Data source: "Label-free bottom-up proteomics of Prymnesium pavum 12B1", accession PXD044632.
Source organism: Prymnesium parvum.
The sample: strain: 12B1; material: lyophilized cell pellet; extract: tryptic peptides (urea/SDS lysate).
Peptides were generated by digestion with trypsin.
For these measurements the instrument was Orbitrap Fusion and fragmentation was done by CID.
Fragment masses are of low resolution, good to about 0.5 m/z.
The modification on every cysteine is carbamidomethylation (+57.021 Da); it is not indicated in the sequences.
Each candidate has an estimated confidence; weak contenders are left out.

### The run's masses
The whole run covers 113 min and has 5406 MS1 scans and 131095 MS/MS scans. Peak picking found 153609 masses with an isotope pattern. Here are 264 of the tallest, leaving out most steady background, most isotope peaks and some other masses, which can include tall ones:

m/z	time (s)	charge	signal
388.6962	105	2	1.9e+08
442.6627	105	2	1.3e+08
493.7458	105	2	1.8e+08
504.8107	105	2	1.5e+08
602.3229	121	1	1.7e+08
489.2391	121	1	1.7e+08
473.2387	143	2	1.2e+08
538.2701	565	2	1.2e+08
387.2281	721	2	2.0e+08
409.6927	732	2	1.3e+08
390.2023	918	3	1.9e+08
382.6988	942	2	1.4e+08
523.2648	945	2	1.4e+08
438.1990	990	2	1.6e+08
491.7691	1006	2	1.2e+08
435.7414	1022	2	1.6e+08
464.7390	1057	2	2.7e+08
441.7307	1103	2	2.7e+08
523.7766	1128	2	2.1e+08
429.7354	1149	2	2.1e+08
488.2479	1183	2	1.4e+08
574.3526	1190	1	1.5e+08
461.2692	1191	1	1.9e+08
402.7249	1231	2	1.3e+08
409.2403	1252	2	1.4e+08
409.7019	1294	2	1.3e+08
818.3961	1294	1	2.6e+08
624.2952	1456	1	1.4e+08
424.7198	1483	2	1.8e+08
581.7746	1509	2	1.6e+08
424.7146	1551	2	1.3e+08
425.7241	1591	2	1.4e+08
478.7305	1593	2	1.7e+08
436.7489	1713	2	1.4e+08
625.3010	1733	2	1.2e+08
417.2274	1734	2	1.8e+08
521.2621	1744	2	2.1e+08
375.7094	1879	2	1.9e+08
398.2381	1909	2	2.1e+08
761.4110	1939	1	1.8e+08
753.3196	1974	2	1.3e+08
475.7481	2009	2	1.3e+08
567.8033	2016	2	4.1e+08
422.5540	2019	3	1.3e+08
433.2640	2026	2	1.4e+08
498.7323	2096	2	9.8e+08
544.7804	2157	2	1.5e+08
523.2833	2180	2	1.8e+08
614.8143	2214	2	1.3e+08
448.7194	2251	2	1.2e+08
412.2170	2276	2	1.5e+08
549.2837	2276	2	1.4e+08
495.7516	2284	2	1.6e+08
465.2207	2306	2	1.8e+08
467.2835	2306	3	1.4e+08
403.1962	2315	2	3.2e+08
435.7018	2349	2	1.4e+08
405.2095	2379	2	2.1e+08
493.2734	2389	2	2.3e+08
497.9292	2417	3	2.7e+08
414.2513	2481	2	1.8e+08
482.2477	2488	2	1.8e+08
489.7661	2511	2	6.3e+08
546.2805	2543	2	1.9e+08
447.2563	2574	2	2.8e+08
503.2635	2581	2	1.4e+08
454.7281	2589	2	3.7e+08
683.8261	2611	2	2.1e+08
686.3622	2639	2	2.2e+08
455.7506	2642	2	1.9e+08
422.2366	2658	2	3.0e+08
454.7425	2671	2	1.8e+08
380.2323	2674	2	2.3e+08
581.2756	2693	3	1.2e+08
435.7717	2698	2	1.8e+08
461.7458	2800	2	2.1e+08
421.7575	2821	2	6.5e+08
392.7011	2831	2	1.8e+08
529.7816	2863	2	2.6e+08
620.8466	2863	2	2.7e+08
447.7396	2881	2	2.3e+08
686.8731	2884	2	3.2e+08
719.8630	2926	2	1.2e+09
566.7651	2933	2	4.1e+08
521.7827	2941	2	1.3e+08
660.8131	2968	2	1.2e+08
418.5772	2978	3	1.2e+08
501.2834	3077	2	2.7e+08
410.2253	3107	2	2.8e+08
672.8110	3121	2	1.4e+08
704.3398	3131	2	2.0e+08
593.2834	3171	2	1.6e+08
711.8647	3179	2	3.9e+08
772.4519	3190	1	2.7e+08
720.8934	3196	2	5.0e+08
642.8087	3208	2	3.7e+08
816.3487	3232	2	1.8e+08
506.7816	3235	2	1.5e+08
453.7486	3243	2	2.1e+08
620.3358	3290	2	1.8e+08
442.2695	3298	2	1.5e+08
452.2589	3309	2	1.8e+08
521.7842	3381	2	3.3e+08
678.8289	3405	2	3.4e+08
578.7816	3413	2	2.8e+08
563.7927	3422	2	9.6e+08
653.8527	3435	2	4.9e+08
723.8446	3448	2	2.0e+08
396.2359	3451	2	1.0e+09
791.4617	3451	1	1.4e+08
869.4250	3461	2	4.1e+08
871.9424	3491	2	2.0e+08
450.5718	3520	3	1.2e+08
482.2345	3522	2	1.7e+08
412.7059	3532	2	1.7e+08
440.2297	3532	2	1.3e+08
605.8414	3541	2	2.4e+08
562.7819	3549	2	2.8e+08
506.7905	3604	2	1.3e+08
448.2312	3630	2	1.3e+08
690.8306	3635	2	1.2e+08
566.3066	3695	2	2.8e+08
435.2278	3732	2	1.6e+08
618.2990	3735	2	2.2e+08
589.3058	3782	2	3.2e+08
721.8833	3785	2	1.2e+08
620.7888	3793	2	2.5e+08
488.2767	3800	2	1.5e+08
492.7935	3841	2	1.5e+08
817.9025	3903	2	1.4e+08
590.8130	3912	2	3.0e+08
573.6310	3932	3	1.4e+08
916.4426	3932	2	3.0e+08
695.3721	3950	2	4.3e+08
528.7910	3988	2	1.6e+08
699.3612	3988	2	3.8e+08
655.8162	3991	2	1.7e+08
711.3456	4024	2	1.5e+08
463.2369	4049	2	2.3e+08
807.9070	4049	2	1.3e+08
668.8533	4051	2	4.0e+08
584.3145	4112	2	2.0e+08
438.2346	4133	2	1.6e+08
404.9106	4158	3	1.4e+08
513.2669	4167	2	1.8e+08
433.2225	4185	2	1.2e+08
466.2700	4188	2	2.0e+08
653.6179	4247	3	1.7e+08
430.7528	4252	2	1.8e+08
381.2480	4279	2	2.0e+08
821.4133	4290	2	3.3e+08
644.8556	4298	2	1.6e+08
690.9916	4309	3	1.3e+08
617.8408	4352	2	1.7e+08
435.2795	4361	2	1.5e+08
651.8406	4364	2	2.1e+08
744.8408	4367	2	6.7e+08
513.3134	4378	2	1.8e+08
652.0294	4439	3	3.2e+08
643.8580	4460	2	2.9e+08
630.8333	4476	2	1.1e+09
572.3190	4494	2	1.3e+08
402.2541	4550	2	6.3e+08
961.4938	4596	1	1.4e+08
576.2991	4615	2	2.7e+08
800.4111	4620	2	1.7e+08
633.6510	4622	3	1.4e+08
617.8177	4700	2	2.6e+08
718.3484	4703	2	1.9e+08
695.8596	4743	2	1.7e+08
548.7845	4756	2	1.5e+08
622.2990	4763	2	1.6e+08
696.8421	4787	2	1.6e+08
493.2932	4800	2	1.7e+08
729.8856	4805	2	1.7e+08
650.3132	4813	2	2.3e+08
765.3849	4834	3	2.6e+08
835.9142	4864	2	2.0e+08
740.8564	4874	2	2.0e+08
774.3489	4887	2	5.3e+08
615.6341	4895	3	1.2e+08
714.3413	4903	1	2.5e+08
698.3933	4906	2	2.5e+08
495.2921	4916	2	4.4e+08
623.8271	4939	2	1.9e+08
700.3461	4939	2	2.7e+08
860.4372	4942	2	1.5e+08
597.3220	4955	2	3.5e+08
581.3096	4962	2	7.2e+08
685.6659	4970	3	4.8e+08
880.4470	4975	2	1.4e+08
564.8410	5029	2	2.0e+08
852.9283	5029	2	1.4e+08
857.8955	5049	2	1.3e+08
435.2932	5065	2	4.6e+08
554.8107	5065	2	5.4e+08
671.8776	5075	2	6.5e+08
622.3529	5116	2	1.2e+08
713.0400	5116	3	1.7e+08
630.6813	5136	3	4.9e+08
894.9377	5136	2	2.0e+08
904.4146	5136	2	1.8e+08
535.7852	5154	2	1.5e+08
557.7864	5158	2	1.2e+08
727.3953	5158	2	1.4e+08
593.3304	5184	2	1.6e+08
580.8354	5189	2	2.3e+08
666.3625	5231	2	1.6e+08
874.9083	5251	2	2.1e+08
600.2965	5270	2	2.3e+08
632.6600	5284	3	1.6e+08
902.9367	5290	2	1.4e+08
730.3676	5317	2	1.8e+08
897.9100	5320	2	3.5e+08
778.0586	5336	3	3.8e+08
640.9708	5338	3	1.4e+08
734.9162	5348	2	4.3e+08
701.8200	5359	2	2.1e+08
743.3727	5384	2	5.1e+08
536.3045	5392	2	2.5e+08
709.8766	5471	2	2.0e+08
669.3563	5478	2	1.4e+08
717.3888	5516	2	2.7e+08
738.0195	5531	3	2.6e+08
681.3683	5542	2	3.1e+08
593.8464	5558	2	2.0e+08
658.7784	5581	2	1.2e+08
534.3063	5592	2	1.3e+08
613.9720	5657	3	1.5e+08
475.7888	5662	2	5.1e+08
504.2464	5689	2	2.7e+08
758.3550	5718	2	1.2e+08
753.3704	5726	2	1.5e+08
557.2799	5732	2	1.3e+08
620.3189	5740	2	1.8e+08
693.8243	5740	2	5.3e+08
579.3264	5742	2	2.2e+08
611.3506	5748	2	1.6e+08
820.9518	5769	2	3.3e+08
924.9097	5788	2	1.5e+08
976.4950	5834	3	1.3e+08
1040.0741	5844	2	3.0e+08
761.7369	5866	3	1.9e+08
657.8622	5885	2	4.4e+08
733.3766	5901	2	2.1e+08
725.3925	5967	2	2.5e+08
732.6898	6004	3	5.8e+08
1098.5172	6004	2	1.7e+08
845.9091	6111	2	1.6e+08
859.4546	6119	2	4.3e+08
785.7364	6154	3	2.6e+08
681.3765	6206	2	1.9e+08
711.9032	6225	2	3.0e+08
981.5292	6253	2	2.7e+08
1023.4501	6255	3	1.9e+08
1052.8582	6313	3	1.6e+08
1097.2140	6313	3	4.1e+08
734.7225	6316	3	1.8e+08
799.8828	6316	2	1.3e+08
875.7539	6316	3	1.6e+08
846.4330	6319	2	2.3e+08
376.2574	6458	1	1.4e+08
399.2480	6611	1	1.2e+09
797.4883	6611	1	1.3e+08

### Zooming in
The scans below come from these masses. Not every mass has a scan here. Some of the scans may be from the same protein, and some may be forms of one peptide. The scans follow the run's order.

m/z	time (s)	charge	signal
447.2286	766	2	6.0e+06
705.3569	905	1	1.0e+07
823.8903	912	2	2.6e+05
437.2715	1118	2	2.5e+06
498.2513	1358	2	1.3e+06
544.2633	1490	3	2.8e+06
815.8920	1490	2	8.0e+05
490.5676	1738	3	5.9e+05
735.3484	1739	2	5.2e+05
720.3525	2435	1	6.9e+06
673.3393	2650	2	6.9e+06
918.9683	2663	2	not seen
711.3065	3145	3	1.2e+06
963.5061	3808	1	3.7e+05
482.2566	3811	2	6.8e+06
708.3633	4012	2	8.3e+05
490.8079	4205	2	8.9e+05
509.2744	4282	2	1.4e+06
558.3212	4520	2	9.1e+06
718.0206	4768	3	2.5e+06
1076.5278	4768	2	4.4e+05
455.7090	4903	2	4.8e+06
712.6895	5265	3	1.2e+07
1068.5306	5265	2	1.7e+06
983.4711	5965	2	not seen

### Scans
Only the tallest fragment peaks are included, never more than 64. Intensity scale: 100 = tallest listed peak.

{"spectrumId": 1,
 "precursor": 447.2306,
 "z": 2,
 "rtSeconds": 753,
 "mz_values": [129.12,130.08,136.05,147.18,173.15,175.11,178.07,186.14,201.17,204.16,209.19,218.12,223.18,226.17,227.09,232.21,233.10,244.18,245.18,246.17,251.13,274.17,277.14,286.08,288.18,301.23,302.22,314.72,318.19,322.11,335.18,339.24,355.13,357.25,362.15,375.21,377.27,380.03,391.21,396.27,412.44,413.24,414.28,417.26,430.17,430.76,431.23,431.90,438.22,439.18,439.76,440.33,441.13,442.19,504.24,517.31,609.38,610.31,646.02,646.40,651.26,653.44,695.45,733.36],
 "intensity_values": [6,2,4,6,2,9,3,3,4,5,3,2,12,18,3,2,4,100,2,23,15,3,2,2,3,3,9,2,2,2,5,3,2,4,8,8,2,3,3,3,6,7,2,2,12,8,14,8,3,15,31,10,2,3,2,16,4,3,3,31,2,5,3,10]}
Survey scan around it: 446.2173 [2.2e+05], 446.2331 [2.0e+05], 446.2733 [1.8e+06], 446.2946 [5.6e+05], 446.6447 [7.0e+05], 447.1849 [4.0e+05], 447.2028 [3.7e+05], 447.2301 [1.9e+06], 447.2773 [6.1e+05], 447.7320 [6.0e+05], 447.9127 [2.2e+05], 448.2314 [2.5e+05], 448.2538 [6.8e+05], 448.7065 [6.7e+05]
Assigned peaks: -
First choice: unidentified

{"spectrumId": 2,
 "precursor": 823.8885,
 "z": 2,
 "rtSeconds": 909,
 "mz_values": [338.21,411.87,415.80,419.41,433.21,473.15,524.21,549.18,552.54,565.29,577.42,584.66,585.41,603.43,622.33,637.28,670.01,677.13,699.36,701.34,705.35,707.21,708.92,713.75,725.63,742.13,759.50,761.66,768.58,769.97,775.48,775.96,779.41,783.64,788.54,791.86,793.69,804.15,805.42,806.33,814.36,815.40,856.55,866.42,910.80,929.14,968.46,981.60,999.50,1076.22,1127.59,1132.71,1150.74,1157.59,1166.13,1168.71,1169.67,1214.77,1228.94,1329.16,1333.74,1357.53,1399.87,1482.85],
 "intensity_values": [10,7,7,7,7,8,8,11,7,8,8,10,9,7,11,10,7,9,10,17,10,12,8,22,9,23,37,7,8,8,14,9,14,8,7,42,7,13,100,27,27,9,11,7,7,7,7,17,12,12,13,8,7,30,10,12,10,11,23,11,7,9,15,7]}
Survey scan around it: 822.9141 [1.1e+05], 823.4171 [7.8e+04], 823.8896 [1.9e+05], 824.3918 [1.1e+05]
Assigned peaks:
ion	m/z
y4	433.21
y6 +VA	603.43
y8 +TA	775.48
y10 +SH	999.50
y12 +GT	1157.59
y13 +A	1228.94
y16 2+ +AM[Oxidation]E	788.54
b4	419.41
b13	1214.77
b15 +NA	1399.87
y10-H2O	981.60
b16-H2O	1482.85
First choice: AAM[Oxidation]EAGTSHTAVANATK (99%)
Source protein: HAD-like domain-containing protein (AB1Y20_014827, A0AB34JVD6)

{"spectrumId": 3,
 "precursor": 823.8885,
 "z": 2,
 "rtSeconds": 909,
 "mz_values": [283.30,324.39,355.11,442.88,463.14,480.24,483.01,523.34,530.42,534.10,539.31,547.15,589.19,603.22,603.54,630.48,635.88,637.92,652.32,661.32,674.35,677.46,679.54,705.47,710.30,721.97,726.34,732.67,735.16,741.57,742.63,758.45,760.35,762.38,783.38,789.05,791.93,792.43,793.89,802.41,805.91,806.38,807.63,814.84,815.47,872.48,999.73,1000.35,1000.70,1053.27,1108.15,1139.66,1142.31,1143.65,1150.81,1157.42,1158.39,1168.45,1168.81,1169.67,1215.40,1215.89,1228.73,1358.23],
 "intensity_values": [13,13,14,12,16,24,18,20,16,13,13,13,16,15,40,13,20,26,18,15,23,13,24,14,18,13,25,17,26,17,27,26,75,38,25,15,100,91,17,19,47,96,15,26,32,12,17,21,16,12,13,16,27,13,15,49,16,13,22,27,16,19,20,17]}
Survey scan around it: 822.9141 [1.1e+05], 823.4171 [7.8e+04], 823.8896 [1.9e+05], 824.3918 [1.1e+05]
Same precursor as scan 2 and at about the same time. Recurring here: scan 2's y6, y10, y12 and y13.
Assigned peaks:
ion	m/z
y6	603.54
y7 +A	674.35
y10 +SHT	999.73
y12 +GT	1157.42
y13 +A	1228.73
y14 2+ +E	679.54
b6	547.15
b8 +TS	735.16
b9 +H	872.48
b12 +TAV	1143.65
precursor-H2O 2+	814.84
y12 M+1	1158.39
First choice: AAM[Oxidation]EAGTSHTAVANATK (99%)
Source protein: HAD-like domain-containing protein (AB1Y20_014827, A0AB34JVD6)

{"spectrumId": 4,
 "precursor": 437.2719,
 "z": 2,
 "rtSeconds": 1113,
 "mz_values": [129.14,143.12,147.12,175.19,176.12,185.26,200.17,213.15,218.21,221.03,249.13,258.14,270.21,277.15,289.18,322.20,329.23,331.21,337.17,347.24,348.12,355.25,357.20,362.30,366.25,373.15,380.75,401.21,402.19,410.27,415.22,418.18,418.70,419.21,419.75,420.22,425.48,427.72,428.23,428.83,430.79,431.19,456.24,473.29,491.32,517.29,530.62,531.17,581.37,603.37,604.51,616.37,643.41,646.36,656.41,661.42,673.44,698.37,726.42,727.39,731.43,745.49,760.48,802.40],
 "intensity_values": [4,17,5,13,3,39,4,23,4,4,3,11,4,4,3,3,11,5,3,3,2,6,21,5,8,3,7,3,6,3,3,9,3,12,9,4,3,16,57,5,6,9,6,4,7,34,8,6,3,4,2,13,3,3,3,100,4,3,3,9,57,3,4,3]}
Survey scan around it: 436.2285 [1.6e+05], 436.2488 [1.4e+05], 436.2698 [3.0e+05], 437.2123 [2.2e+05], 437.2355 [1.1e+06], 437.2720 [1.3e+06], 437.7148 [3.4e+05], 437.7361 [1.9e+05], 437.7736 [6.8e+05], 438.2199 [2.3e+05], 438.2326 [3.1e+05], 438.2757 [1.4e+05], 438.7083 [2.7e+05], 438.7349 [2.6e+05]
Assigned peaks:
ion	m/z
y1 +K	147.12
y3 +SK	362.30
y4 +E	491.32
y6 +GL	661.42
y7 +V	760.48
b2 +LV	213.15
b3 +G	270.21
b7	727.39
y1-H2O	129.14
y2-NH3	258.14
y4-H2O	473.29
y6-H2O	643.41
b6-H2O	581.37
a2	185.26
precursor-H2O 2+	428.23
First choice: LVGLESKK (95%)
Source protein: protochlorophyllide reductase (AB1Y20_002496, A0AB34JB86)

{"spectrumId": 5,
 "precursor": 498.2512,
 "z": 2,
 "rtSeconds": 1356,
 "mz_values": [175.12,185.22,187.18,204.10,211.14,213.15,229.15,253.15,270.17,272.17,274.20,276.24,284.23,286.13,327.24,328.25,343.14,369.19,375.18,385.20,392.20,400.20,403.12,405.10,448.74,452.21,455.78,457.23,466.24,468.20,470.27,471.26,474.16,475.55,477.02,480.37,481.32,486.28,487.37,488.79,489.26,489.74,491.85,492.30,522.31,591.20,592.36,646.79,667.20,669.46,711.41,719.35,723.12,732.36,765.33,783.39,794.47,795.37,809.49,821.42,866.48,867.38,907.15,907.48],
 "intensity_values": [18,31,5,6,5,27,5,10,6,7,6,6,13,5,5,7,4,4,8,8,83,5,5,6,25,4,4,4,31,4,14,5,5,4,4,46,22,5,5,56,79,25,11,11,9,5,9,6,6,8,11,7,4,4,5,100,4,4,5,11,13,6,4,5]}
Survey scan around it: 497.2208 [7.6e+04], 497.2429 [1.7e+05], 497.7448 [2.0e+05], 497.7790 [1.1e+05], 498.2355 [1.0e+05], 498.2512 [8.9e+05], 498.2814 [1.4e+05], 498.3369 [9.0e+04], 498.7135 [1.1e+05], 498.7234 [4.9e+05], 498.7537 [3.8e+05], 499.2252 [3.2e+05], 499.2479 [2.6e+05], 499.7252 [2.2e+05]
Assigned peaks:
ion	m/z
y1 +R	175.12
y2 +V	274.20
y3 +T	375.18
y4 +M[Oxidation]	522.31
y5 +M[Oxidation]	669.46
y6 +N	783.39
y6 2+	392.20
y7 2+ +L	448.74
b2 +VL	213.15
b3 +N	327.24
b7	821.42
y6-H2O	765.33
b4-NH3	457.23
a2	185.22
precursor-H2O 2+	489.26
First choice: VLNM[Oxidation]M[Oxidation]TVR (99%)
Source protein: protochlorophyllide reductase (AB1Y20_002496, A0AB34JB86)

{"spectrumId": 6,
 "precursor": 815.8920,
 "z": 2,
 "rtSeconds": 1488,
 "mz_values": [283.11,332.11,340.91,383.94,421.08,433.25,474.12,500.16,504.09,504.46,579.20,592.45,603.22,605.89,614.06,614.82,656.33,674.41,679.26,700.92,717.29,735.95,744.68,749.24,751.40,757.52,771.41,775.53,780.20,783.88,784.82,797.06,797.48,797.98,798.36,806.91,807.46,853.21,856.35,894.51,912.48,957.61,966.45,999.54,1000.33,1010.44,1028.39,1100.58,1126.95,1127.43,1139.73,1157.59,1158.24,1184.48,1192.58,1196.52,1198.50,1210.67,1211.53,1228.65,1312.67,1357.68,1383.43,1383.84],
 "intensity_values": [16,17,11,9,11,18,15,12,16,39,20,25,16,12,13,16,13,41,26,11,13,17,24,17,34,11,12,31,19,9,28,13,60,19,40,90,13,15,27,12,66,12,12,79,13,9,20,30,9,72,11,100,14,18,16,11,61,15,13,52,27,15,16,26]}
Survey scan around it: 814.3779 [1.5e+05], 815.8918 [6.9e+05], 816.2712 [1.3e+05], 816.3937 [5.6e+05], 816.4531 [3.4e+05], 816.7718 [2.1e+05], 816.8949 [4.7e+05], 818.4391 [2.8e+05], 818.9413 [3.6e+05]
Against scan 2, this peptide measures about 15.99 Da lighter. The peaks in common include scan 2's y4, y6, y8, y10, y12 and y13. Shifted by that mass: that scan's b13 to 1198.50.
Assigned peaks:
ion	m/z
y4	433.25
y5 +A	504.46
y6 +V	603.22
y7 +A	674.41
y8 +T	775.53
y9 +H	912.48
y10 +S	999.54
y11 +T	1100.58
y12 +G	1157.59
y13 +A	1228.65
y13 2+	614.82
y14 +E	1357.68
y14 2+	679.26
b5	474.12
b9	856.35
b11 +TA	1028.39
b12 +V	1127.43
b13 +A	1198.50
b14 +N	1312.67
y9-H2O	894.51
y13-H2O	1210.67
b11-H2O	1010.44
precursor-H2O 2+	806.91
y13-H2O M+1	1211.53
First choice: AAMEAGTSHTAVANATK (99%)
Source protein: HAD-like domain-containing protein (AB1Y20_014827, A0AB34JVD6)

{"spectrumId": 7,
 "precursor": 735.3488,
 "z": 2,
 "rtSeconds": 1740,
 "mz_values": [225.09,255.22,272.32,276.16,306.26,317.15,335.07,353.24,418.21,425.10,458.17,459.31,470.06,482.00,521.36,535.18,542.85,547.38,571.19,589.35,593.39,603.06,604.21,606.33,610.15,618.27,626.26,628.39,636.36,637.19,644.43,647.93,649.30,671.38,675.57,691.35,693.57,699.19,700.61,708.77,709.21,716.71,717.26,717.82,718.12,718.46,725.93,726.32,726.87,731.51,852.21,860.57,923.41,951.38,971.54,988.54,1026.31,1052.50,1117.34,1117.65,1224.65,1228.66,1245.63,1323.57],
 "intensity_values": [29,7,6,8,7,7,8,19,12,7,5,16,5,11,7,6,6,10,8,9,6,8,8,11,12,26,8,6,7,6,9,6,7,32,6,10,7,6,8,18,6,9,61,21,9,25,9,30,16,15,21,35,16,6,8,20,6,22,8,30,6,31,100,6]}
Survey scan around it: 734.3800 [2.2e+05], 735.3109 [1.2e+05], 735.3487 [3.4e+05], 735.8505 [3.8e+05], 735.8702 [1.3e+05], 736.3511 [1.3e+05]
Assigned peaks:
ion	m/z
y3 +AAR	317.15
y4 +T	418.21
y5 +E	547.38
y6 +A	618.27
y7 +L	731.51
y8 +E	860.57
y9 +Q	988.54
y10 +E	1117.65
y11 +Q	1245.63
b2 +SH	225.09
b3 +Q	353.24
b4 +E	482.00
b5 +Q	610.15
b7 +EL	852.21
b8 +A	923.41
b9 +E	1052.50
b11 +TA	1224.65
y9-NH3	971.54
y11-NH3	1228.66
b3-H2O	335.07
b5-NH3	593.39
precursor-H2O 2+	726.32
First choice: SHQEQELAETAAR (99%)
Source protein: Band 7 domain-containing protein (AB1Y20_013965, A0AB34IGV3)

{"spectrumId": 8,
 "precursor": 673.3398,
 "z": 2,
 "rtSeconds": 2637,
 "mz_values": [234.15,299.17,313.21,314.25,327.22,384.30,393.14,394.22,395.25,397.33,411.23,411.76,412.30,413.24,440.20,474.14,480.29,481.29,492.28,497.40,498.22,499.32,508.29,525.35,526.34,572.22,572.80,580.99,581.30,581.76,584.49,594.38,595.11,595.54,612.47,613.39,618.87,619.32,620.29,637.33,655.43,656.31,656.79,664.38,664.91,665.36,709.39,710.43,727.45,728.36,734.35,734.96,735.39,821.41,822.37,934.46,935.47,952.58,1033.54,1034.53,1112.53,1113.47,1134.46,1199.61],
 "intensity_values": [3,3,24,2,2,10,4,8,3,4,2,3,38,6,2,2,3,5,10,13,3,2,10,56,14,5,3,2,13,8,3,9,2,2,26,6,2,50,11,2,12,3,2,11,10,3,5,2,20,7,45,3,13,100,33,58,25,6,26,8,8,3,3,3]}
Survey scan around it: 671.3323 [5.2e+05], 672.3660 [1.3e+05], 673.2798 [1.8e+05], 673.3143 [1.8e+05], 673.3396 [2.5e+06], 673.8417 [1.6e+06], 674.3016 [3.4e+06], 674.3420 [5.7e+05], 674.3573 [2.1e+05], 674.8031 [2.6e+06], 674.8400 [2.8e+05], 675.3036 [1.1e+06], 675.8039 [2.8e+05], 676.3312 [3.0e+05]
Assigned peaks:
ion	m/z
y2 +SK	234.15
y5 +PQC	619.32
y6 +D	734.35
y7 +S	821.41
y7 2+	411.23
y8 +I	934.46
y9 +V	1033.54
y10 2+ +Q	581.30
b3 +LAQ	313.21
b4 +V	412.30
b5 +I	525.35
b6 +S	612.47
b7 +D	727.45
b9 +PQ	952.58
b10 +C	1112.53
b11 +S	1199.61
b6-H2O	594.38
b7-H2O	709.39
a4	384.30
a5	497.40
a6	584.49
b5-NH3 or y9-H2O 2+	508.29
precursor-H2O 2+	664.38
b4 M+1	413.24
b5 M+1	526.34
b6 M+1	613.39
y5 M+1	620.29
b7 M+1	728.36
y7 M+1	822.37
y9 M+1	1034.53
b10 M+1	1113.47
First choice: LAQVISDPQCSK (99%)
Source protein: protochlorophyllide reductase (AB1Y20_002496, A0AB34JB86)

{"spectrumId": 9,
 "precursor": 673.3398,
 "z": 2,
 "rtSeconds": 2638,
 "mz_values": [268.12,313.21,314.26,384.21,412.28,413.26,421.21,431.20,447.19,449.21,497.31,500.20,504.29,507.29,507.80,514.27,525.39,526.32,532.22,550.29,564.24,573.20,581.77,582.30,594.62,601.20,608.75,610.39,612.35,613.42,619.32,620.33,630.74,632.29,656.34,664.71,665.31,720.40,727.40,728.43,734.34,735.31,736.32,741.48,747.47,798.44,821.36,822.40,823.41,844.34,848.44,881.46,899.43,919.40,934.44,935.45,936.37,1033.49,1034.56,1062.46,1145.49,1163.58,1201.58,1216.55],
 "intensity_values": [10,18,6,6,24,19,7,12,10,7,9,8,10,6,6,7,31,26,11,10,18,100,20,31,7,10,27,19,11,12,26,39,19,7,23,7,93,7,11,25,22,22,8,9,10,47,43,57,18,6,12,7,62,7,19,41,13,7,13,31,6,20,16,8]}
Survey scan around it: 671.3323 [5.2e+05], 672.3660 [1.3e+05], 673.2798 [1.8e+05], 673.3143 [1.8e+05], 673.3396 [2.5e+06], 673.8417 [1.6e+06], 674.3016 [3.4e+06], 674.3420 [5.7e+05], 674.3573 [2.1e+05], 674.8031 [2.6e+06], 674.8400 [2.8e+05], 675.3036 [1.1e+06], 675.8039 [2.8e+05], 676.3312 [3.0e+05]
The same precursor as scan 8 and at about the same time. The peaks in common include scan 8's b6, b7, y5, y6, y7, y8, y9 and y10 2+.
Assigned peaks:
ion	m/z
y5	619.32
y6 +D	734.34
y7 +S	821.36
y8 +I	934.44
y9 +V	1033.49
y10 2+ +Q	581.77
b3 +LAQ	313.21
b4 +V	412.28
b5 +I	525.39
b6 +S	612.35
b7 +D	727.40
y4-H2O	504.29
b5-H2O	507.29
a4	384.21
a5	497.31
precursor-NH3 2+	665.31
First choice: LAQVISDPQCSK (99%)
Source protein: protochlorophyllide reductase (AB1Y20_002496, A0AB34JB86)

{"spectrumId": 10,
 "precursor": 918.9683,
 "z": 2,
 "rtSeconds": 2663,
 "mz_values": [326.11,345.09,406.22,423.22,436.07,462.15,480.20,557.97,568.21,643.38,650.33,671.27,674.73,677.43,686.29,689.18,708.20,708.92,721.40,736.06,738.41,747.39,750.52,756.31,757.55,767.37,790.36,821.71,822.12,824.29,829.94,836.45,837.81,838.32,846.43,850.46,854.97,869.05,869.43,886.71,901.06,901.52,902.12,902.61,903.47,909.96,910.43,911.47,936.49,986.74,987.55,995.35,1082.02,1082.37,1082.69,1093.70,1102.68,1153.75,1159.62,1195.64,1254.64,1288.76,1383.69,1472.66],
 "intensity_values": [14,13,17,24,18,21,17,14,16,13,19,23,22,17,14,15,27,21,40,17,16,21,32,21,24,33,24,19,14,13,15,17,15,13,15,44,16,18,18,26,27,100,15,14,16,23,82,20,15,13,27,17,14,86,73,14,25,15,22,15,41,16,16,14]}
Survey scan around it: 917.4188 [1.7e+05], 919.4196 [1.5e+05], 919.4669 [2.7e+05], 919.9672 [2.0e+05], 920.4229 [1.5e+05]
Assigned peaks:
ion	m/z
y7	643.38
y8 +N	757.55
y10 +ET	987.55
y11 +D	1102.68
y12 +G	1159.62
y13 +E	1288.76
y14 2+ +K	708.92
b8	850.46
a6	650.33
precursor-H2O 2+	910.43
First choice: TGVYKEGDETNGAAVVVK (99%)
Source protein: HAD-like domain-containing protein (AB1Y20_014827, A0AB34JVD6)

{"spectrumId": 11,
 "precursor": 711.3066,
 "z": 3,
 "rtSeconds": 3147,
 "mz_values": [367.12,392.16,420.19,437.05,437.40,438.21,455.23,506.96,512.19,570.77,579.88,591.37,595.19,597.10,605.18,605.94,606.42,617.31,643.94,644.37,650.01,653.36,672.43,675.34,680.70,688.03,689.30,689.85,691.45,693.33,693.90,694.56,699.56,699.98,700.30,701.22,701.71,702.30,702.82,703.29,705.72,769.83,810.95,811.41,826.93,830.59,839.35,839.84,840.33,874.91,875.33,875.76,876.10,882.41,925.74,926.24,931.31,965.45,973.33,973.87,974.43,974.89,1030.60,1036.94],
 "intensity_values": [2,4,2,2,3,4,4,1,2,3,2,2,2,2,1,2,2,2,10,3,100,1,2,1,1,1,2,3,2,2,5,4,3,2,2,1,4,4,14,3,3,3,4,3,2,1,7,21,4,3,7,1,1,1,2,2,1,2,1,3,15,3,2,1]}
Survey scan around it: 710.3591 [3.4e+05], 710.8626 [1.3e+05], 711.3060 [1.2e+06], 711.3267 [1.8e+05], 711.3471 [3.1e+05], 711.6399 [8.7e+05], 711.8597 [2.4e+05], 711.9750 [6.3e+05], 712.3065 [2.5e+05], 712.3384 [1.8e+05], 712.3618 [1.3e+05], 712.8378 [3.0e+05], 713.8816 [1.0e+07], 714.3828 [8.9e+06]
Assigned peaks:
ion	m/z
y15 2+	810.95
y16 2+ +G	839.35
y17 2+ +A	874.91
y19 2+ +PT	973.87
y19 3+	650.01
b5	455.23
b6 +G	512.19
b5-NH3	438.21
y19-H2O 3+ or y19-NH3 3+	643.94
First choice: ANPTAGGDVNDGGFHGDNFNR (90%)
Source protein: Pre-mRNA-splicing factor SLU7 (AB1Y20_005474, A0AB34J6M7)

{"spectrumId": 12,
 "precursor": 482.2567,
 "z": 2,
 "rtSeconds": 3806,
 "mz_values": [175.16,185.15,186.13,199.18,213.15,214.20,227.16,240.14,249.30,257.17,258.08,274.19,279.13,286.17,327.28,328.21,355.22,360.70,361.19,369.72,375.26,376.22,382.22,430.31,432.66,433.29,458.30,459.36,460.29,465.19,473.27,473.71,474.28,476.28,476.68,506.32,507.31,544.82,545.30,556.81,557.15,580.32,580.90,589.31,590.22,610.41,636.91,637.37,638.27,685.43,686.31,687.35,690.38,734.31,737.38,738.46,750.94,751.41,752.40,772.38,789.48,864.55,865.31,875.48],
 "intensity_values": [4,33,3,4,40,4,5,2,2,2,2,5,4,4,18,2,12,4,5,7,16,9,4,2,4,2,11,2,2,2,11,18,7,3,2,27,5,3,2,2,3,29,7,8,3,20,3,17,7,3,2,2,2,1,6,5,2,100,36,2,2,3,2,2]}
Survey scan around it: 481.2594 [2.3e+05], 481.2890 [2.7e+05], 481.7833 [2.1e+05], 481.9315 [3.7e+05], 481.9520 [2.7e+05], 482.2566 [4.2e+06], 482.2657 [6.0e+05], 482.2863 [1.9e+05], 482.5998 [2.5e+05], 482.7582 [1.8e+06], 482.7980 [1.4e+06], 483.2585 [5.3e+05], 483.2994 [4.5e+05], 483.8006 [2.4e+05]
Compared with scan 5, the neutral mass is about 31.99 Da lighter. Shared peaks include scan 5's b2, b3, y1, y2 and y3. Shifted by that mass: that scan's b7 to 789.48, y5 to 637.37, y6 to 751.41.
Assigned peaks:
ion	m/z
y1 +R	175.16
y2 +V	274.19
y3 +T	375.26
y4 +M	506.32
y5 +M	637.37
y6 +N	751.41
y7 +L	864.55
b2 +VL	213.15
b3 +N	327.28
b4 +M	458.30
b5 +M	589.31
b6 +T	690.38
b7 +V	789.48
a2	185.15
precursor-H2O 2+	473.27
b4 M+1	459.36
y4 M+1	507.31
b5 M+1	590.22
y5 M+1	638.27
y6 M+1	752.40
First choice: VLNMMTVR (99%)
Source protein: protochlorophyllide reductase (AB1Y20_002496, A0AB34JB86)

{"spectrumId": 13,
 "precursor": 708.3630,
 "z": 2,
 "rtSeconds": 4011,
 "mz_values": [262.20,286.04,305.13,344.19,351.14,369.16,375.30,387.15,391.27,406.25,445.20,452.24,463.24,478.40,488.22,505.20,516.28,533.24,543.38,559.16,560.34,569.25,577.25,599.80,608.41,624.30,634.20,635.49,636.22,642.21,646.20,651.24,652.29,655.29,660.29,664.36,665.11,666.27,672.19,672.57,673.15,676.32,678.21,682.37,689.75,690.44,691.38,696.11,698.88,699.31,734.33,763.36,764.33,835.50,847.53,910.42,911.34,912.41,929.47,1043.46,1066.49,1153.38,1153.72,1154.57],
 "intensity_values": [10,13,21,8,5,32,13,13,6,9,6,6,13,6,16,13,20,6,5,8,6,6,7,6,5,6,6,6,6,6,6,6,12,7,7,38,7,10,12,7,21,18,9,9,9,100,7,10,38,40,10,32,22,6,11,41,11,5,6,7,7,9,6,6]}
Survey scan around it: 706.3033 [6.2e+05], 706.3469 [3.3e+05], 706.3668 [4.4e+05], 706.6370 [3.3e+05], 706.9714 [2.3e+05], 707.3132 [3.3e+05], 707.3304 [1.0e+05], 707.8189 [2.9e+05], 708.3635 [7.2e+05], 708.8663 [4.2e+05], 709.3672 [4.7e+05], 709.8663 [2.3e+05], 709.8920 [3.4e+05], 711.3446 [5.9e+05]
Assigned peaks: -
First choice: none found

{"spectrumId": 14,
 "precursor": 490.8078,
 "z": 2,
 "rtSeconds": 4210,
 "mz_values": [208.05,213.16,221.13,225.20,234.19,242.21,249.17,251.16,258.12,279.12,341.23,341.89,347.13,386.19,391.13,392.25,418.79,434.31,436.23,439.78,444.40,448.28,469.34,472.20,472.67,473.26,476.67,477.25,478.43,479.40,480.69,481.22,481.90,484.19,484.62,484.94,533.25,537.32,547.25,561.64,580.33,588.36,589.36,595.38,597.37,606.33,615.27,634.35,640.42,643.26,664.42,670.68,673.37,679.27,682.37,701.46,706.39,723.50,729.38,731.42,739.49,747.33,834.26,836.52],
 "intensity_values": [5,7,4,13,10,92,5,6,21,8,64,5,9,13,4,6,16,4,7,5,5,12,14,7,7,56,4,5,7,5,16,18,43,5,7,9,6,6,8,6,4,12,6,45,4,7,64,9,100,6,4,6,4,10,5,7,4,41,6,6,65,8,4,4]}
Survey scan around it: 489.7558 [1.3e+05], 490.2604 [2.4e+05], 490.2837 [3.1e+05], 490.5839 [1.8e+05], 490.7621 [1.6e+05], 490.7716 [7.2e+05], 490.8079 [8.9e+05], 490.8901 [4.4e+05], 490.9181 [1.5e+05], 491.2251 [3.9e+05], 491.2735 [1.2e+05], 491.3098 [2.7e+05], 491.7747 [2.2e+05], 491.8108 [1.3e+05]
Assigned peaks:
ion	m/z
y2 +SK	234.19
y3 +L	347.13
y6 +PVP	640.42
y7 +V	739.49
y8 2+ +Q	434.31
b2 +LQ	242.21
b3 +V	341.23
b5 +PV	537.32
b6 +P	634.35
b2-NH3	225.20
b7-H2O	729.38
precursor-H2O 2+	481.90
First choice: LQVPVPLSK (99%)
Source protein: GOLD domain-containing protein (AB1Y20_013703, A0AB34IH31)

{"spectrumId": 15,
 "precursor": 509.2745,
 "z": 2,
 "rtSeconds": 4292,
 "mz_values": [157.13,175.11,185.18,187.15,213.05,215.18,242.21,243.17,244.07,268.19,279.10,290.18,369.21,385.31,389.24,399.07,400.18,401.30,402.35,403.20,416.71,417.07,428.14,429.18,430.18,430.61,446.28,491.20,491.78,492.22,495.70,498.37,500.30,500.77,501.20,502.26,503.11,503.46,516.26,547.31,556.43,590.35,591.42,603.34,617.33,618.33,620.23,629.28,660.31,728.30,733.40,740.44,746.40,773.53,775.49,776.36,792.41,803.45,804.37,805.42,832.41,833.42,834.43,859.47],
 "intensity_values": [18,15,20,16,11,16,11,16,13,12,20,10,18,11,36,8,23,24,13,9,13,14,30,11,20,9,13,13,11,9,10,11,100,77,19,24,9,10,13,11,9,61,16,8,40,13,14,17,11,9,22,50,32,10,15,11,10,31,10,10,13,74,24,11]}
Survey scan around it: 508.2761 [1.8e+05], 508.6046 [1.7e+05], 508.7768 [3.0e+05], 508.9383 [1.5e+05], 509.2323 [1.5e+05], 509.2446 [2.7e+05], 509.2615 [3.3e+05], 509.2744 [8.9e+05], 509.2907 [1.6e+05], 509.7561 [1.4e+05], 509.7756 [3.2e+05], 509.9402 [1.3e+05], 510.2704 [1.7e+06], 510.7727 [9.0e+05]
Assigned peaks:
ion	m/z
y1 +R	175.11
y3 +LT	389.24
y4 +G	446.28
y6 +GS	590.35
y7 +W	776.36
y8 +G	833.42
b2 +AL	185.18
b3 +G	242.21
b4 +W	428.14
b7 +GSG	629.28
y5-NH3	516.26
a2 or y1-H2O	157.13
precursor-H2O 2+	500.30
b4 M+1	429.18
y6 M+1	591.42
y8 M+1	834.43
First choice: ALGWGSGLTR (98%)
Source protein: Diacylglycerol kinase (AB1Y20_012187, A0AB34IQH7)

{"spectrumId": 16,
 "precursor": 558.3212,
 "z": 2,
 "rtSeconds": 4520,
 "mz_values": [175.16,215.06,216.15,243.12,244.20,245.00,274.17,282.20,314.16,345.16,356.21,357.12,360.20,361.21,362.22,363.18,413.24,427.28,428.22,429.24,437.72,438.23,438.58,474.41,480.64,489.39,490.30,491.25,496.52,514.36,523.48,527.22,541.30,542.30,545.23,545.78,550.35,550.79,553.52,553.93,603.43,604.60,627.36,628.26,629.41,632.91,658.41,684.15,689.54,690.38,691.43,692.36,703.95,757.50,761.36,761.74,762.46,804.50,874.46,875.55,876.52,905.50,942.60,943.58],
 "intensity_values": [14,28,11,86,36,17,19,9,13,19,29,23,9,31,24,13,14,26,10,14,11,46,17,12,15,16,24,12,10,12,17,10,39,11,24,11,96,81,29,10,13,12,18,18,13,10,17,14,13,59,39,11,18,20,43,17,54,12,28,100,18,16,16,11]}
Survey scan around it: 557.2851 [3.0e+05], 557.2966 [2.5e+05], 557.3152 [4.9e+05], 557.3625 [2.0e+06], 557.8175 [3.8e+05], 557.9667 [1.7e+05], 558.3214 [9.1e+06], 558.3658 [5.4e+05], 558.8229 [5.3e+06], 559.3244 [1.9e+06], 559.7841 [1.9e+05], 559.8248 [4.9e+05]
Assigned peaks:
ion	m/z
y1 +R	175.16
y2 +V	274.17
y3 +S	361.21
y4 +Q	489.39
y6 2+ +SL	345.16
b2 +LE	243.12
b3 +L	356.21
b4 +A	427.28
b5 +S	514.36
b6 +L	627.36
a2	215.06
b4 M+1	428.22
First choice: LELASLQSVR (99%)
Source protein: protochlorophyllide reductase (AB1Y20_002496, A0AB34JB86)

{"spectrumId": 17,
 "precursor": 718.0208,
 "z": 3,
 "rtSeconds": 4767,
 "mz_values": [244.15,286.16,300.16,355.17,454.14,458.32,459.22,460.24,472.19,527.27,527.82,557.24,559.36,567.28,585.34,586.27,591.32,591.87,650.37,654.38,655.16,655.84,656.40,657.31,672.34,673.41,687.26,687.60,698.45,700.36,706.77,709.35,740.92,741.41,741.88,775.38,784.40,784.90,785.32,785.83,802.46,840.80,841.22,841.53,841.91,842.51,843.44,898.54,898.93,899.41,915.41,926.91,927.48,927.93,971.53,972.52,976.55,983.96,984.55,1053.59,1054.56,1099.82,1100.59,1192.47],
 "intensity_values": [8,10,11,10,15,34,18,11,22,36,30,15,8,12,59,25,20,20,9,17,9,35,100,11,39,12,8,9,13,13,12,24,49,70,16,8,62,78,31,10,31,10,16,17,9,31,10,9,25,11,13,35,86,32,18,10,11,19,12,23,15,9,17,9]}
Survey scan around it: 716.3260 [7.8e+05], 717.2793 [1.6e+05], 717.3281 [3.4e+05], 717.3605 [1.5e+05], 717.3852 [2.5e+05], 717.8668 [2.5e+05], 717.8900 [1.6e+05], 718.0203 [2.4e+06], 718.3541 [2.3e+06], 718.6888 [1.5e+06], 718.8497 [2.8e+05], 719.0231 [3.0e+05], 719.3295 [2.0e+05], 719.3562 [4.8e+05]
Assigned peaks:
ion	m/z
y8	899.41
y10 +PG	1053.59
y10 2+	527.27
y11 2+ +K	591.32
y12 2+ +E	655.84
y14 2+ +GL	740.92
y15 2+ +S	784.40
y16 2+ +L	841.22
y17 2+ +D	898.93
y18 2+ +G	926.91
b3 +ADL	300.16
b5 +GD	472.19
b6 +L	585.34
b7 +S	672.34
b9 +GL	842.51
b10 +E	971.53
b14 2+	709.35
y15-H2O 2+	775.38
b5-H2O	454.14
b6-H2O	567.28
b7-H2O	654.38
b6 M+1	586.27
b7 M+1	673.41
b9 M+1	843.44
b10 M+1	972.52
y10 M+1	1054.56
First choice: ADLGDLSGLEKPGYTM[Oxidation]VNGAK (99%)
Source protein: protochlorophyllide reductase (AB1Y20_002496, A0AB34JB86)

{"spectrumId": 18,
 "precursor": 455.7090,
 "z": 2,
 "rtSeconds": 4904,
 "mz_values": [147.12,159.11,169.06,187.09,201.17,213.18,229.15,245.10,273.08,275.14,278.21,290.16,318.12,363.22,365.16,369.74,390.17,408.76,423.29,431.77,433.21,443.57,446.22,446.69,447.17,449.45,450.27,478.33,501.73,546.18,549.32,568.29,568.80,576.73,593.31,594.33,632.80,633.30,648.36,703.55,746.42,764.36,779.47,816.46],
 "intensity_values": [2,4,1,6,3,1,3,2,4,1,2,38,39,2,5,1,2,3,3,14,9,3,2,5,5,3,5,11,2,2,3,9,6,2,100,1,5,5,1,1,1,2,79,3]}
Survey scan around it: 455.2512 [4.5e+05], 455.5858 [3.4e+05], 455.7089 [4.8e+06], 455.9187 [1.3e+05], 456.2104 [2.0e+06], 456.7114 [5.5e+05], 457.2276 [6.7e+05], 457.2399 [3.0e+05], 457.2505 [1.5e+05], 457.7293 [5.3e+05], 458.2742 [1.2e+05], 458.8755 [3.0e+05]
Assigned peaks:
ion	m/z
y1 +K	147.12
y2 +M	278.21
y3 +S	365.16
y4 +L	478.33
y5 +D	593.31
y6 +W	779.47
y6 2+	390.17
b2 +MW	318.12
b3 +D	433.21
b5 +LS	633.30
b6 +M	764.36
a2	290.16
precursor-H2O 2+	446.69
immonium W	159.11
y5 M+1	594.33
First choice: MWDLSMK (99%)
Source protein: protochlorophyllide reductase (AB1Y20_002496, A0AB34JB86)

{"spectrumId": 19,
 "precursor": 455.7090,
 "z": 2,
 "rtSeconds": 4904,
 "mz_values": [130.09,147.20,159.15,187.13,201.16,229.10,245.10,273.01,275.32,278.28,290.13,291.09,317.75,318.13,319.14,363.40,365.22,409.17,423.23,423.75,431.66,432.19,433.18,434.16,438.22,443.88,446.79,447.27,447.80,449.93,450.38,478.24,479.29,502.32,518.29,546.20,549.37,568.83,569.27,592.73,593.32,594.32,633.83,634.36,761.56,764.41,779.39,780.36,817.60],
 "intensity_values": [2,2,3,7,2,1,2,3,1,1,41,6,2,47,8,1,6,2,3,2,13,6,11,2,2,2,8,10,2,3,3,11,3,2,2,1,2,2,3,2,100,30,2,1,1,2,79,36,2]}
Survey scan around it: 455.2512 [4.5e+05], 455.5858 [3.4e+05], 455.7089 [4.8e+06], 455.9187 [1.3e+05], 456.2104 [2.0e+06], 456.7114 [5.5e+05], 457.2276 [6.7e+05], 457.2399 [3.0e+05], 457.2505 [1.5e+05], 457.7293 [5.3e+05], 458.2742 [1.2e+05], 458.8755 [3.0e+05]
Same precursor as scan 18 and at about the same time. Recurring here: that scan's b2, b3, y1, y3, y4, y5 and y6.
Assigned peaks:
ion	m/z
y1 +K	147.20
y3 +SM	365.22
y4 +L	478.24
y5 +D	593.32
y6 +W	779.39
b2 +MW	318.13
b3 +D	433.18
y1-NH3	130.09
a2	290.13
precursor-H2O 2+	446.79
immonium W	159.15
b3 M+1	434.16
y4 M+1	479.29
y5 M+1	594.32
y6 M+1	780.36
First choice: MWDLSMK (99%)
Source protein: protochlorophyllide reductase (AB1Y20_002496, A0AB34JB86)

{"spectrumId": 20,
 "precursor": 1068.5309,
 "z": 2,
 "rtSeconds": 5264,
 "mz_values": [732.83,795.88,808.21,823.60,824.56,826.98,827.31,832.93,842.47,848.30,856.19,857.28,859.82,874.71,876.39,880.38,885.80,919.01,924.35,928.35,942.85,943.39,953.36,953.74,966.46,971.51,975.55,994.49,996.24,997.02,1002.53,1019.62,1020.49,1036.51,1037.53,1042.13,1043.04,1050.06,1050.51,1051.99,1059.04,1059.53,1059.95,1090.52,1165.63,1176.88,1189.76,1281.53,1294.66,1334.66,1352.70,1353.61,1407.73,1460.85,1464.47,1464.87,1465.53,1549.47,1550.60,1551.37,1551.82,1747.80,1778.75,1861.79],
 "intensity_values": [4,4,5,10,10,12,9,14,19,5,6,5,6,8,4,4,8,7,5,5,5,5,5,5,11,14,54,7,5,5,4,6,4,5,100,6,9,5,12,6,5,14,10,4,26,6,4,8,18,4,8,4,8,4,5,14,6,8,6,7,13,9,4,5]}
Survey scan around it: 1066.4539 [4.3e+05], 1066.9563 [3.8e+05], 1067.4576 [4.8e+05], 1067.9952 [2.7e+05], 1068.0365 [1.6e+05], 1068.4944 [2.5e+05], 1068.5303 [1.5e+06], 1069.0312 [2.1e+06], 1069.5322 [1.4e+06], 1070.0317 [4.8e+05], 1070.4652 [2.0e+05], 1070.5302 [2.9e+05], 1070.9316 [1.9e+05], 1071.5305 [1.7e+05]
Compared with scan 17, this peptide measures about 15.99 Da lighter. Recurring here: that scan's b9 and b10. Shifted by that mass, divided by the ion's charge: that scan's y10 to 1037.53, y16 2+ to 832.93, y18 2+ to 919.01.
Assigned peaks:
ion	m/z
y10	1037.53
y11 +K	1165.63
y12 +E	1294.66
y13 +L	1407.73
y14 +G	1464.87
y15 +S	1551.82
y16 2+ +L	832.93
y18 2+ +GD	919.01
y19 2+ +L	975.55
b9	842.47
b10 +E	971.51
b17	1747.80
b18 +N	1861.79
y10-H2O	1019.62
precursor-H2O 2+	1059.53
First choice: ADLGDLSGLEKPGYTMVNGAK (99%)
Source protein: protochlorophyllide reductase (AB1Y20_002496, A0AB34JB86)

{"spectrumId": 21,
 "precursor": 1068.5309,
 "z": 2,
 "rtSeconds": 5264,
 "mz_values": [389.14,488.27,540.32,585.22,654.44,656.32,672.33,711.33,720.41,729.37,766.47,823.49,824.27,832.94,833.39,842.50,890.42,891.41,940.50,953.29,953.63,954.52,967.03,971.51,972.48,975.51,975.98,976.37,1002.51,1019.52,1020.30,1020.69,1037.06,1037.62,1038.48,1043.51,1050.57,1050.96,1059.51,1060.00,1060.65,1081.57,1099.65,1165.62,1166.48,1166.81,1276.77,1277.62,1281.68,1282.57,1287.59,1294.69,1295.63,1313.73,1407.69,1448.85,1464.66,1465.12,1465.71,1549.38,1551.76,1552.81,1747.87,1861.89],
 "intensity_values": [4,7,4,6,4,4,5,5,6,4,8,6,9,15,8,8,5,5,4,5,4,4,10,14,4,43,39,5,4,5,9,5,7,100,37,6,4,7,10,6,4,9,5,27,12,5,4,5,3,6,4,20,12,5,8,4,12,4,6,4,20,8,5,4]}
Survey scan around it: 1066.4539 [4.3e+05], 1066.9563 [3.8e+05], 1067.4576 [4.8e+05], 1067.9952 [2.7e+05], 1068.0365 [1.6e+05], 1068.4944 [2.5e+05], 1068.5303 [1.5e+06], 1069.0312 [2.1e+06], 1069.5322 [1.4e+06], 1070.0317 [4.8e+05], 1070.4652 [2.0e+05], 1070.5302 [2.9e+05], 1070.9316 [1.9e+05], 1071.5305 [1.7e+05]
The same precursor as scan 20 and at about the same time. The peaks in common include scan 20's y10, y11, y12, y13, y14, y15, y16 2+ and y19 2+.
Assigned peaks:
ion	m/z
y4	389.14
y5 +V	488.27
y7 +TM	720.41
y9 +GY	940.50
y10 +P	1037.62
y11 +K	1165.62
y12 +E	1294.69
y13 +L	1407.69
y14 +G	1464.66
y15 +S	1551.76
y16 2+ +L	832.94
y17 2+ +D	890.42
y19 2+ +LG	975.51
b6	585.22
b7 +S	672.33
b8 +G	729.37
b9 +L	842.50
b10 +E	971.51
b11 +K	1099.65
b17	1747.87
b18 +N	1861.89
y10-H2O	1019.52
y12-H2O	1276.77
y12-NH3	1277.62
b7-H2O	654.44
b8-H2O	711.33
b11-H2O	1081.57
b9-H2O or y16-H2O 2+	824.27
precursor-H2O 2+	1059.51
b10 M+1	972.48
y10 M+1	1038.48
y11 M+1	1166.48
y12 M+1	1295.63
y15 M+1	1552.81
First choice: ADLGDLSGLEKPGYTMVNGAK (99%)
Source protein: protochlorophyllide reductase (AB1Y20_002496, A0AB34JB86)

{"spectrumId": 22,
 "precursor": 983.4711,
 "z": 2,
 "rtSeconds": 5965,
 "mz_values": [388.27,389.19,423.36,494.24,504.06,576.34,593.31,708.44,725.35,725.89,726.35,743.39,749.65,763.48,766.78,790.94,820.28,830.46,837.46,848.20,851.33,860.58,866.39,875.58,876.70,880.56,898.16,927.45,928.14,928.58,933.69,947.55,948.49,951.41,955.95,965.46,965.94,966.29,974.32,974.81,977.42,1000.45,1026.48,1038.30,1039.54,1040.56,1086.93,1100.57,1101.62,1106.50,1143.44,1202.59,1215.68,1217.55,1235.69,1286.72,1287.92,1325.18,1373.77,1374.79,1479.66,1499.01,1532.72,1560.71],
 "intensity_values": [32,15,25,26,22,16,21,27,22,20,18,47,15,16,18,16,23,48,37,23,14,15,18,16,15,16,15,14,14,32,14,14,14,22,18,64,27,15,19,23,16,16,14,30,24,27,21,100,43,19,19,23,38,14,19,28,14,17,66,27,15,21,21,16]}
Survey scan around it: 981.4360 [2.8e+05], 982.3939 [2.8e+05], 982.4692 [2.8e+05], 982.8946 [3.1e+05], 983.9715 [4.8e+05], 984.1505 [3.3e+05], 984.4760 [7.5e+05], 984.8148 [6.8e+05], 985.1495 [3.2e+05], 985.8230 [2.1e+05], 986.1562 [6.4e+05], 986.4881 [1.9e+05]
Assigned peaks:
ion	m/z
y4	388.27
y7 +QQV	743.39
y9 +NA	928.58
y11 +N[Deamidated]G	1100.57
y12 +W	1286.72
y13 +S	1373.77
b5	593.31
b7 +SW	866.39
b9 +N[Deamidated]G	1038.30
b13	1479.66
y7-H2O	725.35
b14-H2O	1560.71
precursor-H2O 2+	974.81
y11 M+1	1101.62
y12 M+1	1287.92
y13 M+1	1374.79
First choice: SGVYWSWN[Deamidated]GNAQQVGALK (80%) / anything else (20%)
Source protein: protochlorophyllide reductase (AB1Y20_002496, A0AB34JB86), if the peptide is right

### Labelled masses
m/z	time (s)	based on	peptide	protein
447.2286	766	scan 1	unlabelled	-
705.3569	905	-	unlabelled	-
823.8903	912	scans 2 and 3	AAM[Oxidation]EAGTSHTAVANATK	HAD-like domain-containing protein (A0AB34JVD6)
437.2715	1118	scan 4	LVGLESKK	protochlorophyllide reductase (A0AB34JB86)
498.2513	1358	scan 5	VLNM[Oxidation]M[Oxidation]TVR	protochlorophyllide reductase (A0AB34JB86)
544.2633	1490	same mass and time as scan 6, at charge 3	AAMEAGTSHTAVANATK	HAD-like domain-containing protein (A0AB34JVD6)
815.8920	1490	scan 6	AAMEAGTSHTAVANATK	HAD-like domain-containing protein (A0AB34JVD6)
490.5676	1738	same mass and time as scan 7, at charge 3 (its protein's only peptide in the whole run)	SHQEQELAETAAR	Band 7 domain-containing protein (A0AB34IGV3) (rests on one peptide)
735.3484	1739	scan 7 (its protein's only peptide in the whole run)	SHQEQELAETAAR	Band 7 domain-containing protein (A0AB34IGV3) (rests on one peptide)
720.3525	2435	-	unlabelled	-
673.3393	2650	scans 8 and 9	LAQVISDPQCSK	protochlorophyllide reductase (A0AB34JB86)
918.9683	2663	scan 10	TGVYKEGDETNGAAVVVK	HAD-like domain-containing protein (A0AB34JVD6)
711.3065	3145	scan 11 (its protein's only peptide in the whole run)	ANPTAGGDVNDGGFHGDNFNR	Pre-mRNA-splicing factor SLU7 (A0AB34J6M7) (rests on one peptide)
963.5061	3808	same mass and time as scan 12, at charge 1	VLNMMTVR	protochlorophyllide reductase (A0AB34JB86)
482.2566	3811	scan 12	VLNMMTVR	protochlorophyllide reductase (A0AB34JB86)
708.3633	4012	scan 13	unlabelled	-
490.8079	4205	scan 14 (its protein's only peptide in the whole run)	LQVPVPLSK	GOLD domain-containing protein (A0AB34IH31) (rests on one peptide)
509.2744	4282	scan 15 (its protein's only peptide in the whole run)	ALGWGSGLTR	Diacylglycerol kinase (A0AB34IQH7) (rests on one peptide)
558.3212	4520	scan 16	LELASLQSVR	protochlorophyllide reductase (A0AB34JB86)
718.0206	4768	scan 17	ADLGDLSGLEKPGYTM[Oxidation]VNGAK	protochlorophyllide reductase (A0AB34JB86)
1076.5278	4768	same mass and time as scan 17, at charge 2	ADLGDLSGLEKPGYTM[Oxidation]VNGAK	protochlorophyllide reductase (A0AB34JB86)
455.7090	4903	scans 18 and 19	MWDLSMK	protochlorophyllide reductase (A0AB34JB86)
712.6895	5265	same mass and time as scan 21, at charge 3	ADLGDLSGLEKPGYTMVNGAK	protochlorophyllide reductase (A0AB34JB86)
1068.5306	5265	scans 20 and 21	ADLGDLSGLEKPGYTMVNGAK	protochlorophyllide reductase (A0AB34JB86)
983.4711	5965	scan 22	SGVYWSWN[Deamidated]GNAQQVGALK (uncertain)	protochlorophyllide reductase (A0AB34JB86), if the peptide is right

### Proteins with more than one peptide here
- Scans 2, 3, 6 and 10: 2 peptides of HAD-like domain-containing protein (AB1Y20_014827, A0AB34JVD6). These scans cover residues 147-163 and 352-369 of its 386 residues.
- Scans 4, 5, 8, 9, 12, 16, 17, 18, 19, 20 and 21: 6 peptides of protochlorophyllide reductase (AB1Y20_002496, A0AB34JB86). These scans cover residues 130-139, 230-250, 262-269, 329-340 and 398-412 of its 412 residues. Scan 22 may belong here too.